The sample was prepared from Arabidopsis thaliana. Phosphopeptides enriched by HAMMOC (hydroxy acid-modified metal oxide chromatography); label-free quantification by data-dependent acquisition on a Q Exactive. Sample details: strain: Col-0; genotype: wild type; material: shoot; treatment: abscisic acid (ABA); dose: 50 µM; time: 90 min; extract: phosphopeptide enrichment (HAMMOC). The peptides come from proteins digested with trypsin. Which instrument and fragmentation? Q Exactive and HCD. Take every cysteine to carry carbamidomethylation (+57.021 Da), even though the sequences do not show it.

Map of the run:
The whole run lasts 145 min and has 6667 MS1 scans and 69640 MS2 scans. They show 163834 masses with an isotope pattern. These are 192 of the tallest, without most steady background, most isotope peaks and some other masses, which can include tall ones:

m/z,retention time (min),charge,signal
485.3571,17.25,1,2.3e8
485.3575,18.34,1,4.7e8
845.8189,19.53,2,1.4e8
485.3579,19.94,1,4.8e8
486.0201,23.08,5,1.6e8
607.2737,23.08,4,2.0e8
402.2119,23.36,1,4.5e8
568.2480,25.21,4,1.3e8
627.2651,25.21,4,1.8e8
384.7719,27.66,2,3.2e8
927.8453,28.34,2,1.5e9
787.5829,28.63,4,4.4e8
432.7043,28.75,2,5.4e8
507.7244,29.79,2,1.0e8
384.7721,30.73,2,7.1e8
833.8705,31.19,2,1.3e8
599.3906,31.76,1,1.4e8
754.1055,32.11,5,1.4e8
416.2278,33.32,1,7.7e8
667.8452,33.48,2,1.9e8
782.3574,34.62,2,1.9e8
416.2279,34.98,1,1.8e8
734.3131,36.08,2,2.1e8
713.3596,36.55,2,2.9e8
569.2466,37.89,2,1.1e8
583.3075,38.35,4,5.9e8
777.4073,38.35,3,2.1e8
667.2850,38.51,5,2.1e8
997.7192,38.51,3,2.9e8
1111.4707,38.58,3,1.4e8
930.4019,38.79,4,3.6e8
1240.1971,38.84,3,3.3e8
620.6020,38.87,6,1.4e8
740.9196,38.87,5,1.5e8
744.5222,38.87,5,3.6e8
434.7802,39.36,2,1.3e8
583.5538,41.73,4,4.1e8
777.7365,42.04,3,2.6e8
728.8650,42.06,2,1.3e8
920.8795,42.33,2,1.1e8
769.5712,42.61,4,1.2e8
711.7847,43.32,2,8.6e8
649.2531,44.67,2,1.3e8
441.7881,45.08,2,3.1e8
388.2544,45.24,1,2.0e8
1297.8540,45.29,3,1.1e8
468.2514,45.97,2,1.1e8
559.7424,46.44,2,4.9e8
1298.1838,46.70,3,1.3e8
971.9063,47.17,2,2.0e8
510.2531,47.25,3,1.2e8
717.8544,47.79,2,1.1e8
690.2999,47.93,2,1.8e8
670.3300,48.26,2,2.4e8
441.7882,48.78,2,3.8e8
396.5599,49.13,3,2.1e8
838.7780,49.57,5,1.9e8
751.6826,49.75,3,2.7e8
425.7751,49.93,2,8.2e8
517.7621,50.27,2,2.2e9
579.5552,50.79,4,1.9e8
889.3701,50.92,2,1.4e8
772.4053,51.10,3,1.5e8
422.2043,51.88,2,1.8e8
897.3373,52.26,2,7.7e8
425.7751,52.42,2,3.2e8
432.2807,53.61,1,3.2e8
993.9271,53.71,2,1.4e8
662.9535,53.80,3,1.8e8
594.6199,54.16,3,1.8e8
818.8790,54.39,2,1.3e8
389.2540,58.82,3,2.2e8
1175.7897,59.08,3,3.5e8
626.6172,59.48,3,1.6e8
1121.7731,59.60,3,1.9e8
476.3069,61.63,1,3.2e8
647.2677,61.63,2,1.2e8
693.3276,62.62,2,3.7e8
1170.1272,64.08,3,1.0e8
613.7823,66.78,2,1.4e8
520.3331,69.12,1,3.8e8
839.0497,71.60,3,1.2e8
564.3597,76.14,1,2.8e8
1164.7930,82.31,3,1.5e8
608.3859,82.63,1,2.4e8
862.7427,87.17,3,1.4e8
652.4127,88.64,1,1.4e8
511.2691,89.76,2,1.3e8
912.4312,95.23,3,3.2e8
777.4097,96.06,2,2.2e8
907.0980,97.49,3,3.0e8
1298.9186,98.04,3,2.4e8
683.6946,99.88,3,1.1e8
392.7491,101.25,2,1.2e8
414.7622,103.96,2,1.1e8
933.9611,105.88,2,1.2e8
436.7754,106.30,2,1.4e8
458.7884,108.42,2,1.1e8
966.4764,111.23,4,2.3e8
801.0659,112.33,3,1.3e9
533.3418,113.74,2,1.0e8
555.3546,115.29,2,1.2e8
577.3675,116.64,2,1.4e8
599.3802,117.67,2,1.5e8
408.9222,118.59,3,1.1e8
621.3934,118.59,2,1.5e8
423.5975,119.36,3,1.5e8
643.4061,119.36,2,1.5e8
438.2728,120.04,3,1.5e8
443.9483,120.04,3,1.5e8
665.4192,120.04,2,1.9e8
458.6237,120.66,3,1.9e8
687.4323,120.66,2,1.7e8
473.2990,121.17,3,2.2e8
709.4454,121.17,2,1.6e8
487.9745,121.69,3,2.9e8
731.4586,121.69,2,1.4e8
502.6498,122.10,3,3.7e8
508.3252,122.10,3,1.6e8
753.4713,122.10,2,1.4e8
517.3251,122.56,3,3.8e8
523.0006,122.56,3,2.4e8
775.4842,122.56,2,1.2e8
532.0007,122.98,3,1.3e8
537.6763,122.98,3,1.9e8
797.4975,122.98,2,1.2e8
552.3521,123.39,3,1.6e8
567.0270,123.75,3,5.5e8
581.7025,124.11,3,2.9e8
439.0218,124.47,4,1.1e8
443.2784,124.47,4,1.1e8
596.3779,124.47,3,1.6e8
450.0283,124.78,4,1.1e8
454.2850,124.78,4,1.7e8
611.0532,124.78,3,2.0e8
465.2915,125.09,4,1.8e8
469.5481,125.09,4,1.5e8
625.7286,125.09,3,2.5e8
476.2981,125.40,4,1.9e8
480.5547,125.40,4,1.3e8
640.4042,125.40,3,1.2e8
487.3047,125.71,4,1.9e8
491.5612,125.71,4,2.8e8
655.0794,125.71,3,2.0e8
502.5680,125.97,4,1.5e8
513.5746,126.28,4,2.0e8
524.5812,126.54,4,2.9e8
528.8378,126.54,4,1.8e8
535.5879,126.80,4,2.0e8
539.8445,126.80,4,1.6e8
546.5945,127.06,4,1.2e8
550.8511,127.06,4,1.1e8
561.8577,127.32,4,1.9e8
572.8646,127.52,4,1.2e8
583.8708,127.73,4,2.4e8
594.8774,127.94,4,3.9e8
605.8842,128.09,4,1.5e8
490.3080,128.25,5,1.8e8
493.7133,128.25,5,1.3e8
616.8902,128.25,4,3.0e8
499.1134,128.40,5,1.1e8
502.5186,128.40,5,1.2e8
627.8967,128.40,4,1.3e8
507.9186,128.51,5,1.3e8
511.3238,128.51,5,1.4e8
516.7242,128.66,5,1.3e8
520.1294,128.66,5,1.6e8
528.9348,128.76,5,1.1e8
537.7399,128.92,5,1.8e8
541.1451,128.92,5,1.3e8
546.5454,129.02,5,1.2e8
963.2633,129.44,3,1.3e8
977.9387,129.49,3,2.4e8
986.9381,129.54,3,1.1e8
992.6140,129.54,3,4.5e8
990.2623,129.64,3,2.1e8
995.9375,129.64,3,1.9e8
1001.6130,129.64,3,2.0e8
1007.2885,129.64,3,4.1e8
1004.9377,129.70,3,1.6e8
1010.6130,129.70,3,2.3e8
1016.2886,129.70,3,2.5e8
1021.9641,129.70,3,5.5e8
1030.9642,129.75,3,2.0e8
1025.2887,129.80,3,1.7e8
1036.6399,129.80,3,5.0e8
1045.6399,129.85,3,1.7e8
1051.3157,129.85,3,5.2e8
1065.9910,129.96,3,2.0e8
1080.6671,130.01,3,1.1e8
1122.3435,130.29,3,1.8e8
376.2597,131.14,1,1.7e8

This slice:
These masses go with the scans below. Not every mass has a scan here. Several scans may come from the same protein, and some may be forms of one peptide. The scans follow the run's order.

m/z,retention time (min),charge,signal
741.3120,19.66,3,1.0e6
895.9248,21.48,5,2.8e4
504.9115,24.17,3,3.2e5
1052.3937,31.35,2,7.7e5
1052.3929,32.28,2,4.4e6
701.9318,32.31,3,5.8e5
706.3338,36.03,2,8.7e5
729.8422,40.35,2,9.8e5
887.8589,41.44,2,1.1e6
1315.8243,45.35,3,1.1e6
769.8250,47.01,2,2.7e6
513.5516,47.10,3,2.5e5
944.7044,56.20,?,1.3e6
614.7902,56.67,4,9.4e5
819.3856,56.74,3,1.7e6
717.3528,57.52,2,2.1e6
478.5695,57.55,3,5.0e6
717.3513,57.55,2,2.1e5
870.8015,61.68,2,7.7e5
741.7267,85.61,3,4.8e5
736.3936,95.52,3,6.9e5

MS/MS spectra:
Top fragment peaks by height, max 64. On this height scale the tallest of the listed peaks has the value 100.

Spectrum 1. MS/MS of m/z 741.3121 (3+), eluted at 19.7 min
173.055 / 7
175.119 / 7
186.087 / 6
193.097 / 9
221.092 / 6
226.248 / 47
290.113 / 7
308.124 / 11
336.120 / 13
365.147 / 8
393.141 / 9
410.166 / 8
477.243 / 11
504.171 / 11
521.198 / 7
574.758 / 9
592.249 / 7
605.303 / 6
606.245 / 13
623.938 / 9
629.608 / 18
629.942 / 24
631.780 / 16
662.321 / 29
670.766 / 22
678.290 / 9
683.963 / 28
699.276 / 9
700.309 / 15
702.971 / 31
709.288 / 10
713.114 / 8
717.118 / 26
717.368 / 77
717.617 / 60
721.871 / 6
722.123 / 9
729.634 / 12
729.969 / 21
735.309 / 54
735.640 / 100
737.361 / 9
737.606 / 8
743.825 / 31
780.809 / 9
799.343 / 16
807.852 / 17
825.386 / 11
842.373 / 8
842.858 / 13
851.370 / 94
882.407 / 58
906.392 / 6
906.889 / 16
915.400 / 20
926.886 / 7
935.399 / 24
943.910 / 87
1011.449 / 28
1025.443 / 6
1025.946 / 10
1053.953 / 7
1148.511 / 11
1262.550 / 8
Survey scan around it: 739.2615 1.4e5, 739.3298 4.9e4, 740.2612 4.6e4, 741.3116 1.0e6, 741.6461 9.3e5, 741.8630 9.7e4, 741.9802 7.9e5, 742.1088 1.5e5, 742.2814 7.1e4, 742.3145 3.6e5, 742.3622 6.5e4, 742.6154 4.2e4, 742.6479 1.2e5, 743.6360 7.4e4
Interpreted peaks: 175.119 is y(1)+ | 477.243 is y(4)+ | 605.303 is y(5)+ | 662.321 is y(6)+ | 825.386 is y(7)+ | 882.407 is y(8)+ | 1011.449 is y(9)+ | 1148.511 is y(10)+ | 574.758 is y(10)++ | 1262.550 is y(11)+ | 631.780 is y(11)++ | 700.309 is y(12)++ | 743.825 is y(13)++ | 807.852 is y(14)++ | 851.370 is y(15)++ | 915.400 is y(16)++ | 943.910 is y(17)++ | 629.608 is y(17)+++ | 1025.443 is y(18)++ | 683.963 is y(18)+++ | 1053.953 is y(19)++ | 702.971 is y(19)+++ | 173.055 is b(2)+ | 336.120 is b(3)+ | 393.141 is b(4)+ | 521.198 is b(5)+ | 606.245 is b(11)++ | 670.766 is b(12)++ | 699.276 is b(13)++ | 780.809 is b(14)++ | 799.343 is y(14)-NH3++ | 842.373 is y(15)-H2O++ | 842.858 is y(15)-NH3++ | 906.392 is y(16)-H2O++ | 906.889 is y(16)-NH3++ | 935.399 is y(17)-NH3++ | 504.171 is b(5)-NH3+ | 308.124 is a(3)+ | 365.147 is a(4)+ | 735.309 is precursor-H2O+++ | 735.640 is precursor-NH3+++ | 186.087 is internal-GQ | 193.097 is internal-GY-CO | 221.092 is internal-GY | 629.942 is y(17)+++ isotope | 1025.946 is y(18)++ isotope
Ranking:
* N[Deamidated]GYGQSQSHNHEGYGQSQSR	0.98

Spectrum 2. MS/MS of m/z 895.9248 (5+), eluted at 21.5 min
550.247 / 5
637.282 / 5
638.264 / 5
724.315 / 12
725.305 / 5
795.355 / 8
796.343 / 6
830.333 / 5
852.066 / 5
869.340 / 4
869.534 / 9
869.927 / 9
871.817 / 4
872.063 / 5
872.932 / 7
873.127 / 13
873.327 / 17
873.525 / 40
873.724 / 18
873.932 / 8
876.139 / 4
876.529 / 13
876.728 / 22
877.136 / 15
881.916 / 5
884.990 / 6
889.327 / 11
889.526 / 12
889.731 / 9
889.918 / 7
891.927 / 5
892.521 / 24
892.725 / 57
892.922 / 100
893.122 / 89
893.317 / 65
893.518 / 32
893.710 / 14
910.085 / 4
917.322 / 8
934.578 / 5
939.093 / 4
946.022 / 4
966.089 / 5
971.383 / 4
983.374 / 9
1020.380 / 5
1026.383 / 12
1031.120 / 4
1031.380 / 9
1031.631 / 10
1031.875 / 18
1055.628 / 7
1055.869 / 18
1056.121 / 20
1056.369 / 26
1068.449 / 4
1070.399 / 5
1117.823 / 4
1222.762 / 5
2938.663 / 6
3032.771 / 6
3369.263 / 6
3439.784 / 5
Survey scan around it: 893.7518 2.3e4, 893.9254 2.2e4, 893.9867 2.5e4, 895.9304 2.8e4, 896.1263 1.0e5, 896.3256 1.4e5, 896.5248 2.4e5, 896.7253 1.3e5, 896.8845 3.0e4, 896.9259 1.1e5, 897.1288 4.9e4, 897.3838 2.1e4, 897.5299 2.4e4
Interpreted peaks: none
Ranking: no confident match

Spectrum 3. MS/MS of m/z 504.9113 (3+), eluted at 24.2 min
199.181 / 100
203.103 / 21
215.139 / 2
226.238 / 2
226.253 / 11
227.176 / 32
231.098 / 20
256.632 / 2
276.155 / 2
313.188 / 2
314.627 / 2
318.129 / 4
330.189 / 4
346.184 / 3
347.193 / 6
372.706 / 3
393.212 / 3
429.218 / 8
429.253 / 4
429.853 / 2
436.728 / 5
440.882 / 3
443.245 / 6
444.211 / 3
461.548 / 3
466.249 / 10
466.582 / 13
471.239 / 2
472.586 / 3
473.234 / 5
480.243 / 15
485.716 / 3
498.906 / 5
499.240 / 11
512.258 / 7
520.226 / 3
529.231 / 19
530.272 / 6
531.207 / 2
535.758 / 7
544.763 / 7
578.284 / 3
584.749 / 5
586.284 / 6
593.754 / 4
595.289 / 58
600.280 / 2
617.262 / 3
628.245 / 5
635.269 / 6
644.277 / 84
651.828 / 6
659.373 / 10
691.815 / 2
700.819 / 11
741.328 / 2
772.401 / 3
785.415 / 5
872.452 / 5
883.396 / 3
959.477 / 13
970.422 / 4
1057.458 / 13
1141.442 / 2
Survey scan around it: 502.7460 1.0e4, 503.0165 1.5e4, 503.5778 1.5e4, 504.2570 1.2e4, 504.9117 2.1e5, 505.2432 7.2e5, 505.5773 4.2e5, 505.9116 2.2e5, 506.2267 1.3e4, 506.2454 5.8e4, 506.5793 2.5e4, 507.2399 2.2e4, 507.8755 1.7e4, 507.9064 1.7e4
Interpreted peaks: 346.184 is y(3)+ | 628.245 is y(5)+ | 314.627 is y(5)++ | 741.328 is y(6)+ | 772.401 is b(6)+ | 443.245 is b(7)++ | 429.218 is y(4)-H3PO4+ | 530.272 is y(5)-H3PO4+ | 691.815 is y(11)-NH3++ | 498.906 is precursor-H2O+++ | 499.240 is precursor-NH3+++
Ranking:
* IKHETYLTT[Phospho]NGR	0.75
* IKHETYLT[Phospho]TNGR	0.15
The peaks do not settle the modification site.

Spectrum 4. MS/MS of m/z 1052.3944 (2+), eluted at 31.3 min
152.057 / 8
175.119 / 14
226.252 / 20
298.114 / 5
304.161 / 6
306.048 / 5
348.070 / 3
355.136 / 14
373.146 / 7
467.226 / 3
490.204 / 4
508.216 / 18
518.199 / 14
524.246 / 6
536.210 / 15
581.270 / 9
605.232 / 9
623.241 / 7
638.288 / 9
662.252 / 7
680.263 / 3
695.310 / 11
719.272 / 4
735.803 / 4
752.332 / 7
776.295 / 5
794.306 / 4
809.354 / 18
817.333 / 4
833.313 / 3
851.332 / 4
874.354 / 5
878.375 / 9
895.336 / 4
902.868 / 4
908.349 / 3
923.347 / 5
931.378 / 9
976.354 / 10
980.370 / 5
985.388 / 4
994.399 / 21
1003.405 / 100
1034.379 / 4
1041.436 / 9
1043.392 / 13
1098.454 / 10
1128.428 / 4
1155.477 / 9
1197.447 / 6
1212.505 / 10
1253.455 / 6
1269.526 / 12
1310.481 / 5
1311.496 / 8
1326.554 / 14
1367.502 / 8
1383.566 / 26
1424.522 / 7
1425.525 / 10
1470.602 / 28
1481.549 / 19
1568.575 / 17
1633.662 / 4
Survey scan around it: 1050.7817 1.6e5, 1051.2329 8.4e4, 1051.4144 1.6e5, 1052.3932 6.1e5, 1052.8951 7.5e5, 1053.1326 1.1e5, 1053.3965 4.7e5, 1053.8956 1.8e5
Interpreted peaks: 175.119 is y(1)+ | 304.161 is y(2)+ | 467.226 is y(3)+ | 524.246 is y(4)+ | 581.270 is y(5)+ | 638.288 is y(6)+ | 695.310 is y(7)+ | 752.332 is y(8)+ | 809.354 is y(9)+ | 976.354 is y(10)+ | 1253.455 is y(13)+ | 1310.481 is y(14)+ | 1367.502 is y(15)+ | 1424.522 is y(16)+ | 1481.549 is y(17)+ | 1568.575 is y(18)+ | 923.347 is y(21)++ | 980.370 is y(23)++ | 373.146 is b(6)+ | 536.210 is b(7)+ | 623.241 is b(8)+ | 680.263 is b(9)+ | 794.306 is b(11)+ | 851.332 is b(12)+ | 908.349 is b(13)+ | 1128.428 is b(15)+ | 878.375 is y(10)-H3PO4+ | 1041.436 is y(11)-H3PO4+ | 1098.454 is y(12)-H3PO4+ | 1155.477 is y(13)-H3PO4+ | 1212.505 is y(14)-H3PO4+ | 1269.526 is y(15)-H3PO4+ | 1326.554 is y(16)-H3PO4+ | 1383.566 is y(17)-H3PO4+ | 1470.602 is y(18)-H3PO4+ | 735.803 is y(18)-H3PO4++ | 1633.662 is y(19)-H3PO4+ | 817.333 is y(19)-H3PO4++ | 874.354 is y(21)-H3PO4++ | 902.868 is y(22)-H3PO4++ | 931.378 is y(23)-H3PO4++ | 298.114 is b(5)-H2O+ | 355.136 is b(6)-H2O+ | 518.199 is b(7)-H2O+ | 605.232 is b(8)-H2O+ | 662.252 is b(9)-H2O+ | 719.272 is b(10)-H2O+ | 776.295 is b(11)-H2O+ | 833.313 is b(12)-H2O+ | 1197.447 is b(16)-H3PO4+ | 1311.496 is b(18)-H3PO4+ | 508.216 is a(7)+ | 1003.405 is precursor-H3PO4++ | 1043.392 is precursor-H2O++ | 1425.525 is y(16)+ isotope
Ranking:
* SGGGGGYSGGGGGGYS[Phospho]GGGGGGYER	0.99

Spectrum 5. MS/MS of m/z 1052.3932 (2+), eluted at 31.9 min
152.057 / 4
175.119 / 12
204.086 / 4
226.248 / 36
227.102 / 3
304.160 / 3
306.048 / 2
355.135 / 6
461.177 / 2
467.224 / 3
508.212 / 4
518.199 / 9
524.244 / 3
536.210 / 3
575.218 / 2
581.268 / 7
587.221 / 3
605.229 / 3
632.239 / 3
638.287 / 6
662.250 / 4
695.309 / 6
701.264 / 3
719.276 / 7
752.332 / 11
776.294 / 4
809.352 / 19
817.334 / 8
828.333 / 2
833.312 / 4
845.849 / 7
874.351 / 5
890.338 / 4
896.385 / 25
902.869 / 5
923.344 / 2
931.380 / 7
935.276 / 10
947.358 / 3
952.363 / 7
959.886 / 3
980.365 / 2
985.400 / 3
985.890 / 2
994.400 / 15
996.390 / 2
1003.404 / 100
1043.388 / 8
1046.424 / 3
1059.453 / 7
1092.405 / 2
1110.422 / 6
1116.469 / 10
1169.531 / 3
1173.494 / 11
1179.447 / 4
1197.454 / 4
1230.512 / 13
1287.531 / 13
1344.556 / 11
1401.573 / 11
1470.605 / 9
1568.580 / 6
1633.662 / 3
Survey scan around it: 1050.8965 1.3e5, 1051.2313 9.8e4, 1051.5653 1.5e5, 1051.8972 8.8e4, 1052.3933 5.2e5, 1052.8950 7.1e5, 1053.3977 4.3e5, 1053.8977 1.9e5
Same precursor as scan 4. A modification may sit on another residue here, which would move the fragments between the two sites. The peaks in common include scan 4's y(5)+, y(6)+, y(7)+, y(8)+, y(9)+, y(18)+, y(21)++ and y(23)++.
Interpreted peaks: 175.119 is y(1)+ | 304.160 is y(2)+ | 467.224 is y(3)+ | 524.244 is y(4)+ | 581.268 is y(5)+ | 638.287 is y(6)+ | 695.309 is y(7)+ | 752.332 is y(8)+ | 809.352 is y(9)+ | 896.385 is y(10)+ | 1059.453 is y(11)+ | 1116.469 is y(12)+ | 1173.494 is y(13)+ | 1230.512 is y(14)+ | 1287.531 is y(15)+ | 1344.556 is y(16)+ | 1401.573 is y(17)+ | 1568.580 is y(18)+ | 923.344 is y(21)++ | 980.365 is y(23)++ | 536.210 is b(7)+ | 1470.605 is y(18)-H3PO4+ | 1633.662 is y(19)-H3PO4+ | 817.334 is y(19)-H3PO4++ | 845.849 is y(20)-H3PO4++ | 874.351 is y(21)-H3PO4++ | 902.869 is y(22)-H3PO4++ | 931.380 is y(23)-H3PO4++ | 959.886 is y(24)-H3PO4++ | 355.135 is b(6)-H2O+ | 518.199 is b(7)-H2O+ | 605.229 is b(8)-H3PO4+ | 662.250 is b(9)-H3PO4+ | 719.276 is b(10)-H3PO4+ | 776.294 is b(11)-H3PO4+ | 833.312 is b(12)-H3PO4+ | 890.338 is b(13)-H3PO4+ | 947.358 is b(14)-H3PO4+ | 1110.422 is b(15)-H3PO4+ | 1197.454 is b(16)-H3PO4+ | 508.212 is a(7)+ | 1003.404 is precursor-H3PO4++ | 1043.388 is precursor-H2O++
Ranking:
* SGGGGGYS[Phospho]GGGGGGYSGGGGGGYER	0.99

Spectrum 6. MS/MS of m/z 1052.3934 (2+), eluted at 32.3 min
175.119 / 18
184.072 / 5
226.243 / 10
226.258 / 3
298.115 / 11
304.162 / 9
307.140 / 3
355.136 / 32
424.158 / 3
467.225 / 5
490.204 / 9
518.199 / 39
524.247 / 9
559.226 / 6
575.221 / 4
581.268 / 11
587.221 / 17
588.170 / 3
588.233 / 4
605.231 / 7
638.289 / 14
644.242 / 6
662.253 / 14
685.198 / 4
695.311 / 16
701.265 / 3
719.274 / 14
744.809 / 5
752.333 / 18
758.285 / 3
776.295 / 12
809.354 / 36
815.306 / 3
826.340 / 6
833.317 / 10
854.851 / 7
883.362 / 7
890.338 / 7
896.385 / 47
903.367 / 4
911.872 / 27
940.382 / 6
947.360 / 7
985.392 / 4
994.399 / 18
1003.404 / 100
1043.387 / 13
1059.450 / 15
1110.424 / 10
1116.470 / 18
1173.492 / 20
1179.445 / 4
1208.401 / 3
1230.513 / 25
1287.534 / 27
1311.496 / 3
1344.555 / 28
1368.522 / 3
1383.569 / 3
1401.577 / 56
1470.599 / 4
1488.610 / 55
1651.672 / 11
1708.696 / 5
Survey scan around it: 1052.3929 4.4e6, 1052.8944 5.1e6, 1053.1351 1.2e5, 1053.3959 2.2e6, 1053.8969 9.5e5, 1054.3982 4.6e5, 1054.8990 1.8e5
Same precursor as scan 5 and at about the same time. A modification may sit on another residue here, which would move the fragments between the two sites. The peaks in common include that scan's y(10)+, y(11)+, y(12)+, y(13)+, y(14)+, y(15)+, y(16)+ and y(17)+.
Interpreted peaks: 175.119 is y(1)+ | 304.162 is y(2)+ | 467.225 is y(3)+ | 524.247 is y(4)+ | 581.268 is y(5)+ | 638.289 is y(6)+ | 695.311 is y(7)+ | 752.333 is y(8)+ | 809.354 is y(9)+ | 896.385 is y(10)+ | 1059.450 is y(11)+ | 1116.470 is y(12)+ | 1173.492 is y(13)+ | 1230.513 is y(14)+ | 1287.534 is y(15)+ | 1344.555 is y(16)+ | 1401.577 is y(17)+ | 1488.610 is y(18)+ | 744.809 is y(18)++ | 1651.672 is y(19)+ | 826.340 is y(19)++ | 1708.696 is y(20)+ | 854.851 is y(20)++ | 883.362 is y(21)++ | 911.872 is y(22)++ | 940.382 is y(23)++ | 1208.401 is b(15)+ | 1383.569 is y(17)-H2O+ | 1470.599 is y(18)-H2O+ | 903.367 is y(22)-NH3++ | 184.072 is b(3)-H3PO4+ | 298.115 is b(5)-H3PO4+ | 355.136 is b(6)-H3PO4+ | 518.199 is b(7)-H3PO4+ | 605.231 is b(8)-H3PO4+ | 685.198 is b(8)-H2O+ | 662.253 is b(9)-H3PO4+ | 719.274 is b(10)-H3PO4+ | 776.295 is b(11)-H3PO4+ | 833.317 is b(12)-H3PO4+ | 890.338 is b(13)-H3PO4+ | 947.360 is b(14)-H3PO4+ | 1110.424 is b(15)-H3PO4+ | 1311.496 is b(18)-H3PO4+ | 1368.522 is b(19)-H3PO4+ | 1003.404 is precursor-H3PO4++ | 1043.387 is precursor-H2O++
Ranking:
* S[Phospho]GGGGGYSGGGGGGYSGGGGGGYER	0.99

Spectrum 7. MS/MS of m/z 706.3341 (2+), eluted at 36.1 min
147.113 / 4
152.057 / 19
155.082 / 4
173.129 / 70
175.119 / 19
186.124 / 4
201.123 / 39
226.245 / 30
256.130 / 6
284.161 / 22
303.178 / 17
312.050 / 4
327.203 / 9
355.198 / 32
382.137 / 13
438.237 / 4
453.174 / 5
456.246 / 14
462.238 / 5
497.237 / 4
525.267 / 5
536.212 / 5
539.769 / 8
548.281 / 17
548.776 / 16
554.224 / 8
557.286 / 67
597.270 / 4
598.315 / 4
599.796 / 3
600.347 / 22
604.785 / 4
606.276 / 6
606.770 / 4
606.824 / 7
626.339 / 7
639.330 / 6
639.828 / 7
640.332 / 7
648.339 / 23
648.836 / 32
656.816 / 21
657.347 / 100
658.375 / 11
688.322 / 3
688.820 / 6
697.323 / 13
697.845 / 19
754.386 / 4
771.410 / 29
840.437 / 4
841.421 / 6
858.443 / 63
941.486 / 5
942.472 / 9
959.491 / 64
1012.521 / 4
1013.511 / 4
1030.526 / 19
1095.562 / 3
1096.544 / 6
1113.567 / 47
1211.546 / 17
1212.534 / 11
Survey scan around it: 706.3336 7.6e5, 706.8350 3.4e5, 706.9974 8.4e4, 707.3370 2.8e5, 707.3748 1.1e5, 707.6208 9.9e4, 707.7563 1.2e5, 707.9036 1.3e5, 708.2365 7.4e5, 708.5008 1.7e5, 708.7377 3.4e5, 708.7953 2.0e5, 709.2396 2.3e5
Interpreted peaks: 175.119 is y(1)+ | 303.178 is y(2)+ | 600.347 is y(5)+ | 771.410 is y(7)+ | 858.443 is y(8)+ | 959.491 is y(9)+ | 1030.526 is y(10)+ | 1211.546 is y(11)+ | 606.276 is y(11)++ | 201.123 is b(2)+ | 382.137 is b(3)+ | 453.174 is b(4)+ | 554.224 is b(5)+ | 754.386 is y(7)-NH3+ | 840.437 is y(8)-H2O+ | 841.421 is y(8)-NH3+ | 941.486 is y(9)-H2O+ | 942.472 is y(9)-NH3+ | 1012.521 is y(10)-H2O+ | 1013.511 is y(10)-NH3+ | 1113.567 is y(11)-H3PO4+ | 557.286 is y(11)-H3PO4++ | 597.270 is y(11)-H2O++ | 606.824 is y(12)-H3PO4++ | 284.161 is b(3)-H3PO4+ | 355.198 is b(4)-H3PO4+ | 456.246 is b(5)-H3PO4+ | 536.212 is b(5)-H2O+ | 173.129 is a(2)+ | 657.347 is precursor-H3PO4++ | 697.323 is precursor-H2O++ | 155.082 is internal-GP
Ranking:
* TVT[Phospho]ATSNGPSLQR	0.99

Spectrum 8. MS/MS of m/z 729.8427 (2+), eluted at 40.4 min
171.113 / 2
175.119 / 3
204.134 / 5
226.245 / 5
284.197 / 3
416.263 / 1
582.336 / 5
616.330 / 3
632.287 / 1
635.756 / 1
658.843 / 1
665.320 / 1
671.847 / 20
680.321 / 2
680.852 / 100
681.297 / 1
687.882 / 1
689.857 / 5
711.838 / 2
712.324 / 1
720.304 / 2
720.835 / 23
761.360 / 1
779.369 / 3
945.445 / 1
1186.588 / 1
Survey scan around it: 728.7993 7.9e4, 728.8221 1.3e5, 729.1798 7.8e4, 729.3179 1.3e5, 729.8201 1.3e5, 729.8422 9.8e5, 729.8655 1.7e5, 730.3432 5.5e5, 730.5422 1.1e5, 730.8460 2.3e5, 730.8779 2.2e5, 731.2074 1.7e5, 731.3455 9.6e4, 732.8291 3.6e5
Interpreted peaks: 175.119 is y(1)+ | 416.263 is y(3)+ | 680.321 is y(5)+ | 665.320 is y(11)++ | 779.369 is b(7)+ | 582.336 is y(5)-H3PO4+ | 616.330 is y(11)-H3PO4++ | 761.360 is b(7)-H2O+ | 945.445 is b(9)-H3PO4+ | 1186.588 is b(11)-H3PO4+ | 680.852 is precursor-H3PO4++ | 720.835 is precursor-H2O++
Ranking:
* ETGFSTRPS[Phospho]LQR	0.90

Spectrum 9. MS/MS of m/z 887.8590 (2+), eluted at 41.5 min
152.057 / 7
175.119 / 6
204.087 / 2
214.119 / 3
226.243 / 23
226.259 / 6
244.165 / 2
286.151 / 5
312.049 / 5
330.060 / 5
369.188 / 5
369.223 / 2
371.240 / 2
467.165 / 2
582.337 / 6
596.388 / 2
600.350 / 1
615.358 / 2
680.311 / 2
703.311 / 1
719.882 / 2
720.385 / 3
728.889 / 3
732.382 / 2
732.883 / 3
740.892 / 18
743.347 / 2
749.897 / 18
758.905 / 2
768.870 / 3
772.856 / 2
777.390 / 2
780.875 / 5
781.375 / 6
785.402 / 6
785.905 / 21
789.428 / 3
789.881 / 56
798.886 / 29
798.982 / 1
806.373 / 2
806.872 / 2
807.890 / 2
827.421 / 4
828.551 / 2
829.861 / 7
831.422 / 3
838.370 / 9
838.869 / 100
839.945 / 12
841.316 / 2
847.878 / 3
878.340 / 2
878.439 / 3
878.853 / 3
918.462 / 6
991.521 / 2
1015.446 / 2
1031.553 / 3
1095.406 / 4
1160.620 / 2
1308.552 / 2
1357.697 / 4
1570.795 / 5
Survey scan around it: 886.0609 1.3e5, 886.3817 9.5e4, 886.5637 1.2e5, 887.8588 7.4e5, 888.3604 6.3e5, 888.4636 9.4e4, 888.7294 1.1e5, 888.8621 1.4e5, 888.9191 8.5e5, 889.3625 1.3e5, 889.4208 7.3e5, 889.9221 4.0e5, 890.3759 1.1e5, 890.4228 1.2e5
Interpreted peaks: 175.119 is y(1)+ | 680.311 is y(5)+ | 1308.552 is y(10)+ | 286.151 is b(2)+ | 467.165 is b(3)+ | 1095.406 is b(8)+ | 582.337 is y(5)-H3PO4+ | 369.188 is b(3)-H3PO4+ | 838.869 is precursor-H3PO4++ | 878.853 is precursor-H2O++
Ranking:
* RET[Phospho]GFS[Phospho]TRPS[Phospho]LQR	0.45
* RET[Phospho]GFST[Phospho]RPS[Phospho]LQR	0.15
The peaks do not settle the modification site.

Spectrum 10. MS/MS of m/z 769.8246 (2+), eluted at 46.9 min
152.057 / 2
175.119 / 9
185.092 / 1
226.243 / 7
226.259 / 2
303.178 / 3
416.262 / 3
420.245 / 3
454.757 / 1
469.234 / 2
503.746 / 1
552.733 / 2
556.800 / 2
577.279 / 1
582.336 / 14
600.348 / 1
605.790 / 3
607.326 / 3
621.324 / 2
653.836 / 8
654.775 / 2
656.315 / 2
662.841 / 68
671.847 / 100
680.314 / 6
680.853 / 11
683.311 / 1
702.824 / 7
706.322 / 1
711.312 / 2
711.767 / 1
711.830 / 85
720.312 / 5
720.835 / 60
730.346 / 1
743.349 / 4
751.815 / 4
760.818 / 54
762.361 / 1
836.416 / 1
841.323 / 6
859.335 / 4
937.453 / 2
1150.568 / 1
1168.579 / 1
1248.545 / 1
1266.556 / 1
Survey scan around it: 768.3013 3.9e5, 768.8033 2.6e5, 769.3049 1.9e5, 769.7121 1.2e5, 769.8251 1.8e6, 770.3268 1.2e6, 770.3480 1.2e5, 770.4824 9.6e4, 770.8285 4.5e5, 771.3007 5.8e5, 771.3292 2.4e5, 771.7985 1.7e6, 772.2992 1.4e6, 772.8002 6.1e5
Relative to scan 8, the neutral mass is about 79.96 Da heavier. Recurring here: that scan's y(1)+, y(3)+ and y(5)+. Moved by the same mass: that scan's b(7)+ to 859.335.
Interpreted peaks: 175.119 is y(1)+ | 303.178 is y(2)+ | 416.262 is y(3)+ | 680.314 is y(5)+ | 836.416 is y(6)+ | 937.453 is y(7)+ | 469.234 is y(7)++ | 552.733 is y(8)++ | 654.775 is y(10)++ | 859.335 is b(7)+ | 582.336 is y(5)-H3PO4+ | 420.245 is y(7)-H3PO4++ | 503.746 is y(8)-H3PO4++ | 577.279 is y(9)-H3PO4++ | 605.790 is y(10)-H3PO4++ | 656.315 is y(11)-H3PO4++ | 841.323 is b(7)-H2O+ | 1266.556 is b(11)-H3PO4+ | 720.835 is precursor-H3PO4++ | 760.818 is precursor-H2O++
Ranking:
* ETGFS[Phospho]TRPS[Phospho]LQR	0.99

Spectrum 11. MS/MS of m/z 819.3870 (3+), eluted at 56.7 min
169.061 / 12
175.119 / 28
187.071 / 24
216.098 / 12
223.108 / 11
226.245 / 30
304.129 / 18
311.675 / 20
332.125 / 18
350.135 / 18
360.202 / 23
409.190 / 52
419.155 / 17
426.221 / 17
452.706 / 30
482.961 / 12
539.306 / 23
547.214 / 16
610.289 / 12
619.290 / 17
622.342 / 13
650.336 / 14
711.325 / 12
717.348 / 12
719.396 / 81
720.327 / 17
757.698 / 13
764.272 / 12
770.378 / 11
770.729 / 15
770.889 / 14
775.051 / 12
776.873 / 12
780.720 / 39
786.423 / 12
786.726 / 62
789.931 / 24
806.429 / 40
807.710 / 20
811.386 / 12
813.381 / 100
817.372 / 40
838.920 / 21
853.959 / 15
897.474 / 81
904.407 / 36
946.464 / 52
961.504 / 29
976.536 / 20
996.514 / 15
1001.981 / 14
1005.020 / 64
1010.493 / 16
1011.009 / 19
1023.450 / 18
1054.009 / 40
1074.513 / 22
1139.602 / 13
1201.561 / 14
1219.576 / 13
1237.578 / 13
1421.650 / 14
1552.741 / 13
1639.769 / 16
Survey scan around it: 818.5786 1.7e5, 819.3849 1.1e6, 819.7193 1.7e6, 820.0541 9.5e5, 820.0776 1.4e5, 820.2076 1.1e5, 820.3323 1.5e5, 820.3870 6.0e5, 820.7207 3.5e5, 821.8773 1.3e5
Interpreted peaks: 175.119 is y(1)+ | 426.221 is y(3)+ | 539.306 is y(4)+ | 817.372 is y(6)+ | 409.190 is y(6)++ | 904.407 is y(7)+ | 452.706 is y(7)++ | 1074.513 is y(9)+ | 1237.578 is y(10)+ | 619.290 is y(10)++ | 717.348 is y(12)++ | 838.920 is y(14)++ | 946.464 is y(16)++ | 1010.493 is y(17)++ | 1054.009 is y(18)++ | 187.071 is b(2)+ | 350.135 is b(3)+ | 1023.450 is b(9)+ | 1219.576 is b(11)+ | 610.289 is b(11)++ | 1552.741 is b(14)+ | 776.873 is b(14)++ | 1639.769 is b(15)+ | 622.342 is y(5)-H3PO4+ | 311.675 is y(5)-H3PO4++ | 719.396 is y(6)-H3PO4+ | 360.202 is y(6)-H3PO4++ | 806.429 is y(7)-H3PO4+ | 976.536 is y(9)-H3PO4+ | 1139.602 is y(10)-H3PO4+ | 789.931 is y(14)-H3PO4++ | 853.959 is y(15)-H3PO4++ | 897.474 is y(16)-H3PO4++ | 961.504 is y(17)-H3PO4++ | 1001.981 is y(17)-NH3++ | 1005.020 is y(18)-H3PO4++ | 169.061 is b(2)-H2O+ | 332.125 is b(3)-H2O+ | 419.155 is b(4)-H2O+ | 547.214 is b(5)-H2O+ | 1201.561 is b(11)-H2O+ | 1421.650 is b(13)-H2O+ | 711.325 is b(13)-H2O++ | 811.386 is b(15)-H2O++ | 786.726 is precursor-H3PO4+++ | 813.381 is precursor-H2O+++ | 216.098 is internal-SQ
Ranking:
* EGYSQSQSRPVYGLSPT[Phospho]LNHR	0.99

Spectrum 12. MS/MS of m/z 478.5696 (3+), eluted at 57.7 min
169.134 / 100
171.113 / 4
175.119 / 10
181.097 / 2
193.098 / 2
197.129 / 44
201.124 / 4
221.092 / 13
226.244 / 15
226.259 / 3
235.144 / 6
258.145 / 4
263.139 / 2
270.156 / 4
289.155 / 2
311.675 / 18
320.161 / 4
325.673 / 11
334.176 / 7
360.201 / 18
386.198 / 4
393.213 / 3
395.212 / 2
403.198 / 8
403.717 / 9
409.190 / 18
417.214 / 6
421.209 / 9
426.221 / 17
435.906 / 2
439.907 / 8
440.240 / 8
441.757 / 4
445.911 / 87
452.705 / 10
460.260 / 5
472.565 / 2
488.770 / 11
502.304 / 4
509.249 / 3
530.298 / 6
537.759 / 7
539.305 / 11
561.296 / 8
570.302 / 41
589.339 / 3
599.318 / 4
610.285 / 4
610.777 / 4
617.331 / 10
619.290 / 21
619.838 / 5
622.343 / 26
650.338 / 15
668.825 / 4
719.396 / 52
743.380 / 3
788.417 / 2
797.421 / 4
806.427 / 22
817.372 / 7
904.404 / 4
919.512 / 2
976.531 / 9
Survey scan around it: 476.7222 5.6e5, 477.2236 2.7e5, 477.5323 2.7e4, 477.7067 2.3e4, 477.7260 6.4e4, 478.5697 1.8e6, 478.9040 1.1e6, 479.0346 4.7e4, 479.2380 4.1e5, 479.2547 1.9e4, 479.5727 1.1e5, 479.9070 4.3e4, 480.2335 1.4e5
Against scan 11, the neutral mass is about 1022.45 Da lighter. Shared peaks include that scan's y(1)+, y(3)+, y(4)+, y(6)+, y(6)++, y(7)+, y(7)++ and y(10)++. Shifted by that mass: that scan's b(11)+ to 197.129 (b(2)+ here), b(14)+ to 530.298 (b(5)+ here), b(15)+ to 617.331 (b(6)+ here).
Interpreted peaks: 175.119 is y(1)+ | 426.221 is y(3)+ | 539.305 is y(4)+ | 270.156 is y(4)++ | 817.372 is y(6)+ | 409.190 is y(6)++ | 904.404 is y(7)+ | 452.705 is y(7)++ | 509.249 is y(8)++ | 537.759 is y(9)++ | 619.290 is y(10)++ | 668.825 is y(11)++ | 197.129 is b(2)+ | 417.214 is b(4)+ | 530.298 is b(5)+ | 617.331 is b(6)+ | 622.343 is y(5)-H3PO4+ | 311.675 is y(5)-H3PO4++ | 719.396 is y(6)-H3PO4+ | 360.201 is y(6)-H3PO4++ | 806.427 is y(7)-H3PO4+ | 403.717 is y(7)-H3PO4++ | 919.512 is y(8)-H3PO4+ | 460.260 is y(8)-H3PO4++ | 976.531 is y(9)-H3PO4+ | 488.770 is y(9)-H3PO4++ | 570.302 is y(10)-H3PO4++ | 610.285 is y(10)-H2O++ | 610.777 is y(10)-NH3++ | 619.838 is y(11)-H3PO4++ | 599.318 is b(6)-H2O+ | 797.421 is b(8)-H3PO4+ | 169.134 is a(2)+ | 502.304 is a(5)+ | 589.339 is a(6)+ | 445.911 is precursor-H3PO4+++ | 472.565 is precursor-H2O+++ | 171.113 is internal-GL | 193.098 is internal-YG-CO | 201.124 is internal-LS | 221.092 is internal-YG | 235.144 is internal-VY-CO | 258.145 is internal-GLS | 263.139 is internal-VY | 320.161 is internal-VYG | 334.176 is internal-YGL | 421.209 is internal-YGLS
Ranking:
* PVYGLSPT[Phospho]LNHR	0.99

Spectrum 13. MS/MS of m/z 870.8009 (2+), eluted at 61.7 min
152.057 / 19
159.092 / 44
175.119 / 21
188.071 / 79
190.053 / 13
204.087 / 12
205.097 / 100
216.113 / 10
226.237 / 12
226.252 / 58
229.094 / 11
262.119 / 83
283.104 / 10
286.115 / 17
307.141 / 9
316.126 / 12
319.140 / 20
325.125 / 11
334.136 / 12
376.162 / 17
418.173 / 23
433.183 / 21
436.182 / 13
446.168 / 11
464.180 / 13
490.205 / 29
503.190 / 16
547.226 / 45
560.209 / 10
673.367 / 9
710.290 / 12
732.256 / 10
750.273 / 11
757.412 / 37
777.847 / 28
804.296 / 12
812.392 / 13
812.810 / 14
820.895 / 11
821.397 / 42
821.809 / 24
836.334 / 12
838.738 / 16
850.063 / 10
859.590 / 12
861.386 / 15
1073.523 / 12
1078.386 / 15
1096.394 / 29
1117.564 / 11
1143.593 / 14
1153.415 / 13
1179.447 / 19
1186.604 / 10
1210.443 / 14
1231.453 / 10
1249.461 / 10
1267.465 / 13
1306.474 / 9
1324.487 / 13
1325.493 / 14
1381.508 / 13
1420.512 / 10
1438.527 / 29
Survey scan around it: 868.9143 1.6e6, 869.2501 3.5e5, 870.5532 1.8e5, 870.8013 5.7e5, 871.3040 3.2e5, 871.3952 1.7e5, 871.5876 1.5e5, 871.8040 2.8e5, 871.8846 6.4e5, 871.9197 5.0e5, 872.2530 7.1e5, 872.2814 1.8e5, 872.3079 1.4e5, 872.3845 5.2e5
Interpreted peaks: 205.097 is y(1)+ | 262.119 is y(2)+ | 319.140 is y(3)+ | 376.162 is y(4)+ | 433.183 is y(5)+ | 490.205 is y(6)+ | 547.226 is y(7)+ | 710.290 is y(8)+ | 464.180 is b(5)+ | 750.273 is b(9)+ | 836.334 is y(10)-H3PO4+ | 1179.447 is y(15)-H3PO4+ | 283.104 is b(4)-H2O+ | 446.168 is b(5)-H2O+ | 503.190 is b(6)-H2O+ | 560.209 is b(7)-H2O+ | 732.256 is b(9)-H2O+ | 1096.394 is b(13)-H3PO4+ | 1153.415 is b(14)-H3PO4+ | 1210.443 is b(15)-H3PO4+ | 1267.465 is b(16)-H3PO4+ | 1324.487 is b(17)-H3PO4+ | 1381.508 is b(18)-H3PO4+ | 1438.527 is b(19)-H3PO4+ | 436.182 is a(5)+ | 821.809 is precursor-H3PO4++ | 229.094 is internal-GGGG | 159.092 is W immonium | 1325.493 is b(17)-H3PO4+ isotope
Ranking:
* EGGGYGGGDGGS[Phospho]YGGGGGGW	0.99

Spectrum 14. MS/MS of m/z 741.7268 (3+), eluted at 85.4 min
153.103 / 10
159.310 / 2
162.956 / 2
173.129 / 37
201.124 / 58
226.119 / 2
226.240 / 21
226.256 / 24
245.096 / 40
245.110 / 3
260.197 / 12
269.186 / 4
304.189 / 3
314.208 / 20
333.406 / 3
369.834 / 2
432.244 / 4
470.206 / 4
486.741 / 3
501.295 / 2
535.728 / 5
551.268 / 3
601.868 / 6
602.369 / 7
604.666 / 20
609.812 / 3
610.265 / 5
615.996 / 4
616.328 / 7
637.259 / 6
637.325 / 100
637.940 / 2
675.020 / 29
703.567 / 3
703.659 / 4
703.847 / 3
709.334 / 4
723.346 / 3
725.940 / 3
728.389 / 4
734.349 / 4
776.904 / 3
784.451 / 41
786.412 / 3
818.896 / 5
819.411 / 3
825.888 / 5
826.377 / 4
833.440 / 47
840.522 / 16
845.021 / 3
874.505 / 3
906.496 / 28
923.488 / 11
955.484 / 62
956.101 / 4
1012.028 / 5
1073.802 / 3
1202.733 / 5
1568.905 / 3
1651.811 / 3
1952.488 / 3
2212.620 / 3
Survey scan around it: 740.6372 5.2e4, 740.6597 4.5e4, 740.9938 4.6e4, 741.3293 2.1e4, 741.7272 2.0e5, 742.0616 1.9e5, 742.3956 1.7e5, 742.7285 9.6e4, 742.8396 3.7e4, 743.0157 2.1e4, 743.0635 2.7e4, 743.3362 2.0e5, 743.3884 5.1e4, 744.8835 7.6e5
Interpreted peaks: 260.197 is y(2)+ | 432.244 is y(4)+ | 840.522 is y(8)+ | 1202.733 is y(11)+ | 601.868 is y(11)++ | 833.440 is y(16)++ | 955.484 is y(18)++ | 637.325 is y(18)+++ | 1012.028 is y(19)++ | 675.020 is y(19)+++ | 201.124 is b(2)+ | 314.208 is b(3)+ | 784.451 is y(16)-H3PO4++ | 906.496 is y(18)-H3PO4++ | 923.488 is y(18)-CH4SO++ | 173.129 is a(2)+ | 226.119 is internal-PGA | 245.096 is internal-PM[Oxidation] | 470.206 is internal-PM[Oxidation]PGA | 602.369 is y(11)++ isotope
Ranking:
* SLLPM[Oxidation]PGAAS[Phospho]PHKPVLVGDLK	0.90

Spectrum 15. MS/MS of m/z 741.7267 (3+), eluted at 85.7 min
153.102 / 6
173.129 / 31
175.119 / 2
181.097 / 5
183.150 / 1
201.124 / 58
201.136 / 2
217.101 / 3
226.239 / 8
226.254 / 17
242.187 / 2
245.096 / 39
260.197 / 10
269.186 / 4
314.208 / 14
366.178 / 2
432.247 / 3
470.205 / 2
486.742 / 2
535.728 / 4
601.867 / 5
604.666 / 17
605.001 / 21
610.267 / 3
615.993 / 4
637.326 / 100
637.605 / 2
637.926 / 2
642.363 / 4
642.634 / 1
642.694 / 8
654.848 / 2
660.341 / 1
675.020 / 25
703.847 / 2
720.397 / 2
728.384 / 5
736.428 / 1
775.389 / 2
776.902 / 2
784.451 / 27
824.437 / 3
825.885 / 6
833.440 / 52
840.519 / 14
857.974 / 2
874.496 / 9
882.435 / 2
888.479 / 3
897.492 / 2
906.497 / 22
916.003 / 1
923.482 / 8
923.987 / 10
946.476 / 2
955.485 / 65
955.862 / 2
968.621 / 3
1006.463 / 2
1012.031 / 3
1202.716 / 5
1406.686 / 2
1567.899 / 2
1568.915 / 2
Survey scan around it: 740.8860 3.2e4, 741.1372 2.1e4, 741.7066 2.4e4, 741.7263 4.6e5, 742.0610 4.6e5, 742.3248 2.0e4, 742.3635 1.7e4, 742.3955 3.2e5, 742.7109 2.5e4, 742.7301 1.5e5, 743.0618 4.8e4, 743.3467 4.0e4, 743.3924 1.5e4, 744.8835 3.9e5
Same precursor as scan 14 and at about the same time. Shared peaks include that scan's y(8)+, y(11)+, y(11)++, y(16)++, y(18)++, y(18)+++, y(19)++ and y(19)+++.
Interpreted peaks: 260.197 is y(2)+ | 432.247 is y(4)+ | 840.519 is y(8)+ | 968.621 is y(9)+ | 1202.716 is y(11)+ | 601.867 is y(11)++ | 833.440 is y(16)++ | 955.485 is y(18)++ | 637.326 is y(18)+++ | 1012.031 is y(19)++ | 675.020 is y(19)+++ | 201.124 is b(2)+ | 314.208 is b(3)+ | 242.187 is y(2)-H2O+ | 1567.899 is y(16)-H3PO4+ | 784.451 is y(16)-H3PO4++ | 824.437 is y(16)-H2O++ | 857.974 is y(17)-H3PO4++ | 906.497 is y(18)-H3PO4++ | 923.482 is y(18)-CH4SO++ | 946.476 is y(18)-H2O++ | 173.129 is a(2)+ | 720.397 is precursor-CH4SO+++ | 217.101 is internal-PM[Oxidation]-CO | 245.096 is internal-PM[Oxidation] | 470.205 is internal-PM[Oxidation]PGA | 923.987 is y(18)-CH4SO++ isotope | 1568.915 is y(16)-H3PO4+ isotope
Ranking:
* SLLPM[Oxidation]PGAAS[Phospho]PHKPVLVGDLK	0.90

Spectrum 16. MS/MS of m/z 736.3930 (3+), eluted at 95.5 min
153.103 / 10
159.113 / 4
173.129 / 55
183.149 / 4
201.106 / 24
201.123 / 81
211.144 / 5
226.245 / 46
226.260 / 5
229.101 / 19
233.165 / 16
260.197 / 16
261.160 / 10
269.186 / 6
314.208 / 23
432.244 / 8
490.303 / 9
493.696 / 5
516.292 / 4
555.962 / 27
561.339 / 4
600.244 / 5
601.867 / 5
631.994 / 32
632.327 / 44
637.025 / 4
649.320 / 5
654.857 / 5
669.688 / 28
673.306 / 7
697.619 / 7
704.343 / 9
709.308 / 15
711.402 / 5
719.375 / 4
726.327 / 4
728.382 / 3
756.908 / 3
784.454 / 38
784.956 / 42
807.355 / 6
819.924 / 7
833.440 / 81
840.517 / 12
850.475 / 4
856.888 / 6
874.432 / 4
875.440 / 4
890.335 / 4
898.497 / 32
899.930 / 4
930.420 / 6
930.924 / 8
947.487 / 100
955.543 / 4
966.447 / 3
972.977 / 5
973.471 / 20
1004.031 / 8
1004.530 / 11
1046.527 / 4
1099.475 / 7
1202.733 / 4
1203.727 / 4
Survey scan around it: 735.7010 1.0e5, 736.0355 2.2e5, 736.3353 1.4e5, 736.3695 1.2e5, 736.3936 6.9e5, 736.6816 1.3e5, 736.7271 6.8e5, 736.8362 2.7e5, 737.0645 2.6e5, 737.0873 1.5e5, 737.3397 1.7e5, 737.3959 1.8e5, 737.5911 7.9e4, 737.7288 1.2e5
Relative to scan 15, this peptide measures about 16.00 Da lighter. Recurring here: scan 15's b(2)+, b(3)+, y(2)+, y(4)+, y(8)+, y(11)+, y(11)++ and y(16)++. Shifted by that mass, divided by the ion's charge: that scan's y(18)++ to 947.487, y(18)+++ to 631.994, y(19)++ to 1004.031, y(19)+++ to 669.688.
Interpreted peaks: 260.197 is y(2)+ | 432.244 is y(4)+ | 840.517 is y(8)+ | 1202.733 is y(11)+ | 601.867 is y(11)++ | 833.440 is y(16)++ | 947.487 is y(18)++ | 631.994 is y(18)+++ | 1004.031 is y(19)++ | 669.688 is y(19)+++ | 201.123 is b(2)+ | 314.208 is b(3)+ | 784.454 is y(16)-H3PO4++ | 898.497 is y(18)-H3PO4++ | 1004.530 is b(11)-H3PO4+ | 173.129 is a(2)+ | 183.149 is internal-LP-CO | 201.106 is internal-PM-CO | 211.144 is internal-LP | 229.101 is internal-PM | 632.327 is y(18)+++ isotope | 784.956 is y(16)-H3PO4++ isotope | 1203.727 is y(11)+ isotope
Ranking:
* SLLPMPGAAS[Phospho]PHKPVLVGDLK	0.90

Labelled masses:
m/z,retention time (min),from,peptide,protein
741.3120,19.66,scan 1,N[Deamidated]GYGQSQSHNHEGYGQSQSR,PARCL
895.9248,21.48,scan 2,unassigned,-
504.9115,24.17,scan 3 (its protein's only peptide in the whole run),IKHETYLTT[Phospho]NGR (site uncertain),RAF11 (rests on one peptide)
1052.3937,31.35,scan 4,SGGGGGYSGGGGGGYS[Phospho]GGGGGGYER,RBG8
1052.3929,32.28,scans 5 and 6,SGGGGGYS[Phospho]GGGGGGYSGGGGGGYER,RBG8
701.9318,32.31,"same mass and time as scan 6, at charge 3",S[Phospho]GGGGGYSGGGGGGYSGGGGGGYER,RBG8
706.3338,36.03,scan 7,TVT[Phospho]ATSNGPSLQR,non-specific serine/threonine protein kinase (A0A178WLG7)
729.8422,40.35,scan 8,ETGFSTRPS[Phospho]LQR,non-specific serine/threonine protein kinase (A0A178WLG7)
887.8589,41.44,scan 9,RET[Phospho]GFS[Phospho]TRPS[Phospho]LQR (only a guess),"non-specific serine/threonine protein kinase (A0A178WLG7), if the peptide is right"
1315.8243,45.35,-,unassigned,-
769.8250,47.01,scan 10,ETGFS[Phospho]TRPS[Phospho]LQR,non-specific serine/threonine protein kinase (A0A178WLG7)
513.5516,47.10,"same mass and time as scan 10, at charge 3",ETGFS[Phospho]TRPS[Phospho]LQR,non-specific serine/threonine protein kinase (A0A178WLG7)
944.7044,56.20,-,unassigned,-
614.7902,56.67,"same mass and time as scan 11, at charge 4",EGYSQSQSRPVYGLSPT[Phospho]LNHR,PARCL
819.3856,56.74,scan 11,EGYSQSQSRPVYGLSPT[Phospho]LNHR,PARCL
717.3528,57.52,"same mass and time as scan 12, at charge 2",PVYGLSPT[Phospho]LNHR,PARCL
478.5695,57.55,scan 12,PVYGLSPT[Phospho]LNHR,PARCL
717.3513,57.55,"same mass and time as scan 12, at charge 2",PVYGLSPT[Phospho]LNHR,PARCL
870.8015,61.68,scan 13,EGGGYGGGDGGS[Phospho]YGGGGGGW,RBG8
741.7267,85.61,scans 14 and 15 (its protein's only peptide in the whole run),SLLPM[Oxidation]PGAAS[Phospho]PHKPVLVGDLK,CPSF100 (rests on one peptide)
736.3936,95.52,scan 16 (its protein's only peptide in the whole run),SLLPMPGAAS[Phospho]PHKPVLVGDLK,CPSF100 (rests on one peptide)

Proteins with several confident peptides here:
- Scans 1, 11 and 12: 3 peptides of Filaggrin-like protein (PARCL, Q9C7W1). These scans cover residues 20-39 and 56-76 of its 178 residues.
- Scans 4, 5, 6 and 13: 2 peptides of Glycine-rich RNA-binding protein 8 (RBG8, Q03251). These scans cover residues 103-127 and 150-169 of its 169 residues.
- Scans 7, 8 and 10: 2 peptides of non-specific serine/threonine protein kinase (At1g51790, A0A178WLG7). These scans cover residues 555-567 and 581-592 of its 934 residues. Scan 9 may belong here too.